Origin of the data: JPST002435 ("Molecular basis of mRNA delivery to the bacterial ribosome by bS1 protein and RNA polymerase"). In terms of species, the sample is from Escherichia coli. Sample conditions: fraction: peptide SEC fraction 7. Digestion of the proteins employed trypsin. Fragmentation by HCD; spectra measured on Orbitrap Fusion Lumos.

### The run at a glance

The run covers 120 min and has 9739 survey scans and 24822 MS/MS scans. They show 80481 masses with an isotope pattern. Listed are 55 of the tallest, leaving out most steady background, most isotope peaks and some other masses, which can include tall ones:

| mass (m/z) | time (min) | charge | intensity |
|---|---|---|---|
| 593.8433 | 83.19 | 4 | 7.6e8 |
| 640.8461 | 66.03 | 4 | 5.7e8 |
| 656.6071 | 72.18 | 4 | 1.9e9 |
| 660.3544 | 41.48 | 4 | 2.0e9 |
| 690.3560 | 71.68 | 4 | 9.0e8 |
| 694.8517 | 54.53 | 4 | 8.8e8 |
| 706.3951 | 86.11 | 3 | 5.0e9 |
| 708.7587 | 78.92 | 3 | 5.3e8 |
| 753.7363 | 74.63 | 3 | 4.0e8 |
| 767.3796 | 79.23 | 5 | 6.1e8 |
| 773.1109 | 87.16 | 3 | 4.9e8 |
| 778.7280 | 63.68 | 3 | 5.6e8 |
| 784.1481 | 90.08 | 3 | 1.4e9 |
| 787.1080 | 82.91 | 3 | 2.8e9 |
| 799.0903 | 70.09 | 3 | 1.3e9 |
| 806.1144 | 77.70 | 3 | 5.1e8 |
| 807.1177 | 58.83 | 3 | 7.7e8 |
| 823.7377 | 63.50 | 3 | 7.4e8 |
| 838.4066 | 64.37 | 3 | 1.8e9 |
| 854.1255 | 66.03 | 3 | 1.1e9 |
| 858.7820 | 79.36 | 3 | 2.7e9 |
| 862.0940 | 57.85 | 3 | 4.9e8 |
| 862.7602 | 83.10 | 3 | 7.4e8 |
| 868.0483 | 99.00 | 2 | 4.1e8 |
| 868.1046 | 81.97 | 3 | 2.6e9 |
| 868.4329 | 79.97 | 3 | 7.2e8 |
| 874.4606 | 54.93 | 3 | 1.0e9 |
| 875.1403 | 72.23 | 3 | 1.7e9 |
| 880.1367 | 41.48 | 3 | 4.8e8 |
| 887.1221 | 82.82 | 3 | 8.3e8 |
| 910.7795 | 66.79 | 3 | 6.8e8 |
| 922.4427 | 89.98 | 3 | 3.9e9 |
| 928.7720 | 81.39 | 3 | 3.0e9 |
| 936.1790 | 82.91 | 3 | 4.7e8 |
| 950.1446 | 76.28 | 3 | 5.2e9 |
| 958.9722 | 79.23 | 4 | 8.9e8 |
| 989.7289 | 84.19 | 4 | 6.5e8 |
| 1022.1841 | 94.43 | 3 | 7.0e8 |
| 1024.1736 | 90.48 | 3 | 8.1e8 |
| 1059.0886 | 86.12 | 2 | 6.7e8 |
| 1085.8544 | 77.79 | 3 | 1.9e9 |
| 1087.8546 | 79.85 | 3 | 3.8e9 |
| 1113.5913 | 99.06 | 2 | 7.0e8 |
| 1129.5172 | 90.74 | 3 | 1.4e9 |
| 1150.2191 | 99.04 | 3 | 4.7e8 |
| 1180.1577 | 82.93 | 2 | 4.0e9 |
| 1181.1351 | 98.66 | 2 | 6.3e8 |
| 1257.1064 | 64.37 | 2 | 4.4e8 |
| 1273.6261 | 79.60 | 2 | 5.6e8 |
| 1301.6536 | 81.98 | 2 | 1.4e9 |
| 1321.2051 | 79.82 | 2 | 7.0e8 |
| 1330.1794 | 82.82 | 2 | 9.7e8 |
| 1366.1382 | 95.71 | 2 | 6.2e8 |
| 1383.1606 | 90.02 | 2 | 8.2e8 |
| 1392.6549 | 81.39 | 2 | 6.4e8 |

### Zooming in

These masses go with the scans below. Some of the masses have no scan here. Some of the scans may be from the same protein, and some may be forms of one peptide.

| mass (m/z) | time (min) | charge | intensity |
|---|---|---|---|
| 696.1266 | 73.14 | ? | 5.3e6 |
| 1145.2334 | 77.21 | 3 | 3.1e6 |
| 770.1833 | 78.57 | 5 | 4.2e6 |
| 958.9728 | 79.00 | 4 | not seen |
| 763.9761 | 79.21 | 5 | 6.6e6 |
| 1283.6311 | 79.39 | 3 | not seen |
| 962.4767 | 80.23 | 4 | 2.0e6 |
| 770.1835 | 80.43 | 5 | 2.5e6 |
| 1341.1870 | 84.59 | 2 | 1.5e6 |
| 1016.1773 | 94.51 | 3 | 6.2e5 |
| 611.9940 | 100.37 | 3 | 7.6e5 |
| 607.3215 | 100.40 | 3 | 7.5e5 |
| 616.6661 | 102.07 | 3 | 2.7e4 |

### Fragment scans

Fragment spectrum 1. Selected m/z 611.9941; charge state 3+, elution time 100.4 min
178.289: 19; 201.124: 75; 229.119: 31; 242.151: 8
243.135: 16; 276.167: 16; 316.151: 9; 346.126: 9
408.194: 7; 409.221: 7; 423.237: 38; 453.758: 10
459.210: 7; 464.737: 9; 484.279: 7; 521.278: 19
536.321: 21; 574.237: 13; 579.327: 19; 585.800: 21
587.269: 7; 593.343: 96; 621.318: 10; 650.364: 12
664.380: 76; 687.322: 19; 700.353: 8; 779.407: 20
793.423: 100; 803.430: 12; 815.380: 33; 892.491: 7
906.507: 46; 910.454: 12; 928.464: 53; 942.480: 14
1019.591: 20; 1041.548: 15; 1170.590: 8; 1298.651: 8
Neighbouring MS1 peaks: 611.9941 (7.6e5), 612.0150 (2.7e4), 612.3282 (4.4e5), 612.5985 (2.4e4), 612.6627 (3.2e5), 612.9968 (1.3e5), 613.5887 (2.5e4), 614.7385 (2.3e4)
Leading candidate: DLSEELQILEAGLFSR[Methyl] (90%)
Interpreted peaks: 201.124 [a2], 229.119 [b2], 242.151 [LQ internal], 243.135 [EL internal], 276.167 [y2], 316.151 [b3], 346.126 [SEE internal], 423.237 [y3], 453.758 [y8²⁺], 459.210 [LSEE internal], 484.279 [ELQI internal], 536.321 [y4], 574.237 [b5], 593.343 [y5], 664.380 [y6], 687.322 [b6], 793.423 [y7], 803.430 [y14²⁺], 815.380 [b7], 906.507 [y8], 910.454 [b8-H2O], 928.464 [b8], 1019.591 [y9], 1041.548 [b9], 1170.590 [b10], 1298.651 [b12]

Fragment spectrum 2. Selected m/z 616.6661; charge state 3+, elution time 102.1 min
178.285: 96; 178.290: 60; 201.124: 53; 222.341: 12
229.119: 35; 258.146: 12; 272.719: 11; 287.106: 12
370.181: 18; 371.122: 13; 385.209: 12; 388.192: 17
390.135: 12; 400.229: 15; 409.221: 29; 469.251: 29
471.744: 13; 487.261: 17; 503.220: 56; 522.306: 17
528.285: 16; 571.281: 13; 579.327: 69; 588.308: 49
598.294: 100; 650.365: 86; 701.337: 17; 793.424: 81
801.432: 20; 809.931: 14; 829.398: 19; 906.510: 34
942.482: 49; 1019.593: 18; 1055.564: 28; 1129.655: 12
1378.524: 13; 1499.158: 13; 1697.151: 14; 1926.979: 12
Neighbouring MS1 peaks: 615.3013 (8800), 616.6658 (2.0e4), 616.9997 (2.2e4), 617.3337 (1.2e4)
Leading candidate: DLSE[Methyl]ELQILE[Methyl]AGLFSR (45%) or DLSEE[Methyl]LQILE[Methyl]AGLFSR (40%) or other (15%)
Interpreted peaks (best match): 201.124 [a2], 229.119 [b2], 385.209 [LE[Methyl]AG internal], 409.221 [y3], 522.306 [y4], 579.327 [y5], 650.365 [y6], 701.337 [b6], 793.424 [y7], 801.432 [y14-H2O²⁺], 829.398 [b7], 906.510 [y8], 942.482 [b8], 1019.593 [y9], 1055.564 [b9]

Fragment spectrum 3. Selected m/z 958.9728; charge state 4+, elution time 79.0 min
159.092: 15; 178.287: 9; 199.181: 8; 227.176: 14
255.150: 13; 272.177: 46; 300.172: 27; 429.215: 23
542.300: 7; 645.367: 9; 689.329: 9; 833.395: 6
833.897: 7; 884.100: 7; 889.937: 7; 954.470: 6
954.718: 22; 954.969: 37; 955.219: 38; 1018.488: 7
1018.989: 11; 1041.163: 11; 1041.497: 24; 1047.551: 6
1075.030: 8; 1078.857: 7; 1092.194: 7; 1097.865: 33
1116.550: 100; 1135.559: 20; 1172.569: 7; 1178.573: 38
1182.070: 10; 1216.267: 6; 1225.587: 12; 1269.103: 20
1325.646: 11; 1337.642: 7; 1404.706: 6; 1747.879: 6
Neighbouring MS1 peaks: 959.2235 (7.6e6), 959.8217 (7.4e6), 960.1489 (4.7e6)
Leading candidate: WLELGLTDEEKQNQLEQLAEQYDELKHEFEK (90%)
Interpreted peaks: 159.092 [imm W], 272.177 [a2], 300.172 [b2], 429.215 [b3], 542.300 [b4], 689.329 [y5], 833.395 [y13²⁺], 833.897 [y13²⁺ iso1], 889.937 [y14²⁺], 954.470 [precursor-H2O⁴⁺], 954.718 [precursor-NH3⁴⁺], 954.969 [b16-H2O²⁺], 1018.488 [y16²⁺], 1018.989 [y16²⁺ iso1], 1041.163 [y25³⁺], 1041.497 [y25³⁺ iso1], 1075.030 [y17²⁺], 1078.857 [y26³⁺], 1097.865 [y27³⁺], 1135.559 [y28³⁺], 1178.573 [y29³⁺], 1216.267 [y30³⁺], 1337.642 [y10]

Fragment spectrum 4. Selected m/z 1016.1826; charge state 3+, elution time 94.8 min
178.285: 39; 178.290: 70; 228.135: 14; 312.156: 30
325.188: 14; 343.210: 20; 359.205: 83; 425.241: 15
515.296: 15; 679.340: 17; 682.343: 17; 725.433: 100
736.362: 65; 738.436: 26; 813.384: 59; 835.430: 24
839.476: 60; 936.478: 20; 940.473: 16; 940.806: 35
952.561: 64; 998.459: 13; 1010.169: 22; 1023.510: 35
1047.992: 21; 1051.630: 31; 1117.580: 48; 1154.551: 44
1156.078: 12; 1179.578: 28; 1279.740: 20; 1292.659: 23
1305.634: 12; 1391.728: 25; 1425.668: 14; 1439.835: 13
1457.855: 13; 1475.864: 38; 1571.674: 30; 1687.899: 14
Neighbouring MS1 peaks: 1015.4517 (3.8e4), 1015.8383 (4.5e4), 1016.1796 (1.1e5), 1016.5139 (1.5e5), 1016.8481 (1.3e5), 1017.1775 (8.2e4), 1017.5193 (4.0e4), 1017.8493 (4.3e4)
Leading candidate: INPIEDMPYDENGT[Dehydrated]PVDIVLNPLGVPSR (15%) or INPIEDMPYD[Dehydrated]ENGTPVDIVLNPLGVPSR (10%) or INPIEDMPYDE[Dehydrated]NGTPVDIVLNPLGVPSR (10%) or other (65%)
Interpreted peaks (best match): 228.135 [b2], 312.156 [PVD internal], 325.188 [b3], 359.205 [y3], 425.241 [PVDI internal], 515.296 [y5], 682.343 [b6], 725.433 [y7], 738.436 [y14²⁺], 813.384 [b7], 839.476 [y8], 940.473 [y26³⁺], 940.806 [y26³⁺ iso1], 952.561 [y9], 1010.169 [precursor-H2O³⁺], 1051.630 [y10], 1117.580 [y21²⁺], 1279.740 [y12], 1457.855 [y14-H2O], 1475.864 [y14], 1571.674 [b14]

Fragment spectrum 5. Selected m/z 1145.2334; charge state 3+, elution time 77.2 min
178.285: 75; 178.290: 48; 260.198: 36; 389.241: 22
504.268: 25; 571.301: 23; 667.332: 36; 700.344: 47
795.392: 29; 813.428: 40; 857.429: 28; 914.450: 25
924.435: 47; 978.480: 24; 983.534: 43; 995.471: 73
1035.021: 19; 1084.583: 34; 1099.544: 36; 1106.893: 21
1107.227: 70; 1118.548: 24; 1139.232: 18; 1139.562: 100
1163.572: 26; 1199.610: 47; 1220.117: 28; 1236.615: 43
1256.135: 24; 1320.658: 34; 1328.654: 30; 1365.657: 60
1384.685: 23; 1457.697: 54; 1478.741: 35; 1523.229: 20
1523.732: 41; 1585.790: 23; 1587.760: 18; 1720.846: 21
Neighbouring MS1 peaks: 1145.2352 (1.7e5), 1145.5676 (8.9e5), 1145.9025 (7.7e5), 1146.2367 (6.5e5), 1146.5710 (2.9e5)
Leading candidate: DRWLELGLTDEEKQNQLEQLAEQYDELK (99%)
Interpreted peaks: 260.198 [y2], 389.241 [y3], 504.268 [y4], 571.301 [b4], 667.332 [y5], 700.344 [b5], 795.392 [y6], 813.428 [b6], 857.429 [b14²⁺], 914.450 [b15²⁺], 924.435 [y7], 978.480 [b16²⁺], 983.534 [b8], 995.471 [y8], 1035.021 [b17²⁺], 1084.583 [b9], 1099.544 [b18²⁺], 1106.893 [y27³⁺], 1107.227 [y27³⁺ iso1], 1139.232 [precursor-H2O³⁺], 1139.562 [precursor-NH3³⁺], 1163.572 [b19²⁺], 1199.610 [b10], 1220.117 [b20²⁺], 1236.615 [y10], 1328.654 [b11], 1365.657 [y11], 1457.697 [b12], 1478.741 [y12], 1523.229 [b25²⁺], 1523.732 [b25²⁺ iso1], 1585.790 [b13], 1587.760 [b26²⁺], 1720.846 [y14]

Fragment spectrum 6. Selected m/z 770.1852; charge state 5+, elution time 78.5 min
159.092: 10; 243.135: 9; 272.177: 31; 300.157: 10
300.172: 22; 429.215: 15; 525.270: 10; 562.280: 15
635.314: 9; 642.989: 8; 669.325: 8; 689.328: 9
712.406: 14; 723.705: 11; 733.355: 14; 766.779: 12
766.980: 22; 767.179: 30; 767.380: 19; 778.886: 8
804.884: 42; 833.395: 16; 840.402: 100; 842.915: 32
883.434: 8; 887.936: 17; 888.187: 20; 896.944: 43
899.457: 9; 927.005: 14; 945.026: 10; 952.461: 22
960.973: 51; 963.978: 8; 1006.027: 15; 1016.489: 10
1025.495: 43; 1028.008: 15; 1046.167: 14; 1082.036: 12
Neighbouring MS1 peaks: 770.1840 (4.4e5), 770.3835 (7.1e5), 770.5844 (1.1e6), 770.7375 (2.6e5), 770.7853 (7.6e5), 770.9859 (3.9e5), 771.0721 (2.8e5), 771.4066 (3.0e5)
Leading candidate: WLELGLTDEEKQNQLEQLAE[Methyl]QYDELKHEFEK (35%) or other (65%)
Interpreted peaks: 159.092 [imm W], 243.135 [LE internal], 272.177 [a2], 300.157 [ELG internal], 300.172 [b2], 429.215 [b3], 669.325 [y10²⁺], 689.328 [y5], 712.406 [b6], 733.355 [y11²⁺], 766.779 [precursor-NH3⁵⁺], 766.980 [precursor-NH3⁵⁺ iso1], 767.179 [precursor-NH3⁵⁺ iso2], 767.380 [precursor-NH3⁵⁺ iso3], 778.886 [b13²⁺], 804.884 [y12²⁺], 840.402 [y13²⁺], 842.915 [b14²⁺], 887.936 [y14-H2O²⁺], 896.944 [y14²⁺], 899.457 [b15²⁺], 952.461 [y15-NH3²⁺], 960.973 [y15²⁺], 963.978 [b16²⁺], 1016.489 [y16-H2O²⁺], 1025.495 [y16²⁺], 1028.008 [b17²⁺], 1082.036 [y17²⁺]

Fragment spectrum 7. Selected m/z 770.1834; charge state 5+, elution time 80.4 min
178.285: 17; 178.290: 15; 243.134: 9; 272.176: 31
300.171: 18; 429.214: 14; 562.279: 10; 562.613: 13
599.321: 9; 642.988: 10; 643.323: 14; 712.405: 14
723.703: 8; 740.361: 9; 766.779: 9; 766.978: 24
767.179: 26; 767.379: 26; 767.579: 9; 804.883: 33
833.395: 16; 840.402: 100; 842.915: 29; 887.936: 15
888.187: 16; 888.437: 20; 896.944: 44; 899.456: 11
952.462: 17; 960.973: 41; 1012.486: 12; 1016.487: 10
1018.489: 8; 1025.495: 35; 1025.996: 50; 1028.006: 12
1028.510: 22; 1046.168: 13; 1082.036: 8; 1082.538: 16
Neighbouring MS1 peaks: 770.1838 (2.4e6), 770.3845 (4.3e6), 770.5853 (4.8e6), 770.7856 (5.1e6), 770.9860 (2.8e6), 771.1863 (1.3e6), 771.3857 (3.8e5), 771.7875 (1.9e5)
Leading candidate: WLELGLTDEEKQNQLEQLAEQYDELKHEFE[Methyl]K (10%) or WLELGLTDEEKQNQLEQLAEQYDE[Methyl]LKHEFEK (10%) or WLELGLTDEEKQNQLEQLAEQYDELKHE[Methyl]FEK (10%) or other (70%)
Interpreted peaks (best match): 243.134 [LE internal], 272.176 [a2], 300.171 [b2], 429.214 [b3], 599.321 [b5], 712.405 [b6], 740.361 [y11²⁺], 766.779 [precursor-NH3⁵⁺], 766.978 [precursor-NH3⁵⁺ iso1], 767.179 [precursor-NH3⁵⁺ iso2], 767.379 [precursor-NH3⁵⁺ iso3], 804.883 [y12²⁺], 840.402 [y13²⁺], 842.915 [b14²⁺], 887.936 [y14-H2O²⁺], 888.437 [y14-NH3²⁺], 896.944 [y14²⁺], 899.456 [b15²⁺], 952.462 [y15-NH3²⁺], 960.973 [y15²⁺], 1016.487 [y16-H2O²⁺], 1025.495 [y16²⁺], 1025.996 [y16²⁺ iso1], 1028.006 [b17²⁺], 1028.510 [b17²⁺ iso1], 1082.036 [y17²⁺], 1082.538 [y17²⁺ iso1]

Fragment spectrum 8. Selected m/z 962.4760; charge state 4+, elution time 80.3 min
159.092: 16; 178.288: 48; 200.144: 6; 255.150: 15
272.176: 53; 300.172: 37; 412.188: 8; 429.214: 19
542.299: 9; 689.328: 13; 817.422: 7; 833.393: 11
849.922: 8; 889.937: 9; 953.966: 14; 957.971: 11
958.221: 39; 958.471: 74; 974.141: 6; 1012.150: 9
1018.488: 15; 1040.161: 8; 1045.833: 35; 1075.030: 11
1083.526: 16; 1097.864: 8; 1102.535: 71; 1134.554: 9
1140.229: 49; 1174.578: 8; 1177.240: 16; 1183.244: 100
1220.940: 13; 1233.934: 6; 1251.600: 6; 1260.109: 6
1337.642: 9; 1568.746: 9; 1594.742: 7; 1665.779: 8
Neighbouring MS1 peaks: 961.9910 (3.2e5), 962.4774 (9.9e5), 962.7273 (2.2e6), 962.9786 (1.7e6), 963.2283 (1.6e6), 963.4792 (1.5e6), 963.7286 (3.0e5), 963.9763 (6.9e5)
Leading candidate: WLELGLTDEE[Methyl]KQNQLEQLAEQYDELKHEFEK (35%) or WLELGLTDE[Methyl]EKQNQLEQLAEQYDELKHEFEK (35%) or WLELGLTD[Methyl]EEKQNQLEQLAEQYDELKHEFEK (15%) or other (15%)
Interpreted peaks (best match): 159.092 [imm W], 272.176 [a2], 300.172 [b2], 429.214 [b3], 542.299 [b4], 689.328 [y5], 817.422 [y6], 833.393 [y13²⁺], 849.922 [b14²⁺], 889.937 [y14²⁺], 953.966 [y15²⁺], 957.971 [precursor-H2O⁴⁺], 958.221 [precursor-NH3⁴⁺], 958.471 [precursor-NH3⁴⁺ iso1], 1012.150 [y24³⁺], 1018.488 [y16²⁺], 1045.833 [y25³⁺], 1075.030 [y17²⁺], 1083.526 [y26³⁺], 1102.535 [y27³⁺], 1140.229 [y28³⁺], 1174.578 [y9], 1183.244 [y29³⁺], 1220.940 [y30³⁺], 1251.600 [y20-NH3²⁺], 1260.109 [y20²⁺], 1337.642 [y10], 1594.742 [y12], 1665.779 [y13]

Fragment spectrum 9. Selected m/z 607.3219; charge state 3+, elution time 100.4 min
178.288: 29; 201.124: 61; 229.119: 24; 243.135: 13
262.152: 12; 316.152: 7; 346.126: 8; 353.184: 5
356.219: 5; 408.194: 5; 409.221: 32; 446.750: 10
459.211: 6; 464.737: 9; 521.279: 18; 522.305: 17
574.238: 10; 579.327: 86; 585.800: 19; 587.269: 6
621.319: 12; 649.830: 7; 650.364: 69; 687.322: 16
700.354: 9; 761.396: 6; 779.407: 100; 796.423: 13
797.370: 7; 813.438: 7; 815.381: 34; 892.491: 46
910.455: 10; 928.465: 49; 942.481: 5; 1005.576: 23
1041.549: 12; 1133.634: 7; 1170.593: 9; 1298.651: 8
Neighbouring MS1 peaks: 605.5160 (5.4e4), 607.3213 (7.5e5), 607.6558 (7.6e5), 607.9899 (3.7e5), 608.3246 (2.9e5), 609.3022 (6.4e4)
Against scan 1, this peptide measures about 14.02 Da lighter. The peaks in common include that scan's b3, b5, b6, b7, b8, b9, b10 and b12. Shifted by that mass: that scan's y2 to 262.152, y3 to 409.221, y4 to 522.305, y5 to 579.327, y6 to 650.364.
Leading candidate: DLSEELQILEAGLFSR (99%)
Interpreted peaks: 201.124 [a2], 229.119 [b2], 243.135 [EL internal], 262.152 [y2], 316.152 [b3], 346.126 [SEE internal], 356.219 [ILE internal], 409.221 [y3], 446.750 [y8²⁺], 459.211 [LSEE internal], 522.305 [y4], 574.238 [b5], 579.327 [y5], 650.364 [y6], 687.322 [b6], 761.396 [y7-H2O], 779.407 [y7], 796.423 [y14²⁺], 797.370 [b7-H2O], 815.381 [b7], 892.491 [y8], 910.455 [b8-H2O], 928.465 [b8], 1005.576 [y9], 1041.549 [b9], 1133.634 [y10], 1170.593 [b10], 1298.651 [b12]

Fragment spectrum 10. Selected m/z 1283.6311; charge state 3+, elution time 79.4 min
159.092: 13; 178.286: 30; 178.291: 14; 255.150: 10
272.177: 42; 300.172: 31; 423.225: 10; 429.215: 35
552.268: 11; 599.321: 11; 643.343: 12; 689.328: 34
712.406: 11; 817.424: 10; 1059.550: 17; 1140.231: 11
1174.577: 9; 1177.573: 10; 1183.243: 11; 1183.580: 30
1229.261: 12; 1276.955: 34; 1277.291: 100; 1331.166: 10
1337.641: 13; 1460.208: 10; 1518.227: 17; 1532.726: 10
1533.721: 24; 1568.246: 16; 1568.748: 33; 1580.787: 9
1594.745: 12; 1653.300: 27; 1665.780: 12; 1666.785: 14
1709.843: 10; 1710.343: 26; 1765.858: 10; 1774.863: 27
Leading candidate: no peptide assigned

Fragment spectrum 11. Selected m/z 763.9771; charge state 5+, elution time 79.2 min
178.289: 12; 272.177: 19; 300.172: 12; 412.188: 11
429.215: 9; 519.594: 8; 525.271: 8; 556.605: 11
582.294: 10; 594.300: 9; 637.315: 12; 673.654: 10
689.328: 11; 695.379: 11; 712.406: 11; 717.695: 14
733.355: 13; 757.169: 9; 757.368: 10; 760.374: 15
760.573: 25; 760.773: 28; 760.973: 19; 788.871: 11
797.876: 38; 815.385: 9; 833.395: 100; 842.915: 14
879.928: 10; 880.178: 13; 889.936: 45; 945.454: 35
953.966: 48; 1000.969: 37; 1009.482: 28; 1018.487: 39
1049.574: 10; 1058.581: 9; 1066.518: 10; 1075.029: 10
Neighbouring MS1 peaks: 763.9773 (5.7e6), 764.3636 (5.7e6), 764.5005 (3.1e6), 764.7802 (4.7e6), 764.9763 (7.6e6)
Leading candidate: not identified

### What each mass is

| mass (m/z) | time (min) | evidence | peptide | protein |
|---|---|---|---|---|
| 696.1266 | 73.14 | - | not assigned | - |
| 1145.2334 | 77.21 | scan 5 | DRWLELGLTDEEKQNQLEQLAEQYDELK | rpoB |
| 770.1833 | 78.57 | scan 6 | WLELGLTDEEKQNQLEQLAE[Methyl]QYDELKHEFEK (only a guess) | rpoB, if the peptide is right |
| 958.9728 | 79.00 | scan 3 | WLELGLTDEEKQNQLEQLAEQYDELKHEFEK | rpoB |
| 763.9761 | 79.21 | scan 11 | not assigned | - |
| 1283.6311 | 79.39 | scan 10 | not assigned | - |
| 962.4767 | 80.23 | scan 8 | WLELGLTDEE[Methyl]KQNQLEQLAEQYDELKHEFEK (only a guess) | rpoB, if the peptide is right |
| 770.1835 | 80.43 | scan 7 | WLELGLTDEEKQNQLEQLAEQYDELKHEFE[Methyl]K (only a guess) | rpoB, if the peptide is right |
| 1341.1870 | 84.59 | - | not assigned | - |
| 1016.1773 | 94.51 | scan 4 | INPIEDMPYDENGT[Dehydrated]PVDIVLNPLGVPSR (only a guess) | rpoB, if the peptide is right |
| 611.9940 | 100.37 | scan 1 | DLSEELQILEAGLFSR[Methyl] | rpoB |
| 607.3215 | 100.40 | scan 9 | DLSEELQILEAGLFSR | rpoB |
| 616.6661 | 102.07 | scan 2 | DLSE[Methyl]ELQILE[Methyl]AGLFSR (site uncertain) | rpoB |

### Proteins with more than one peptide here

- Scans 1, 2, 3, 5 and 9: 3 peptides of DNA-directed RNA polymerase subunit beta (rpoB, P0A8V4). These scans cover residues 959-974 and 995-1027 of its 1342 residues. Scans 4, 6, 7 and 8 may belong here too.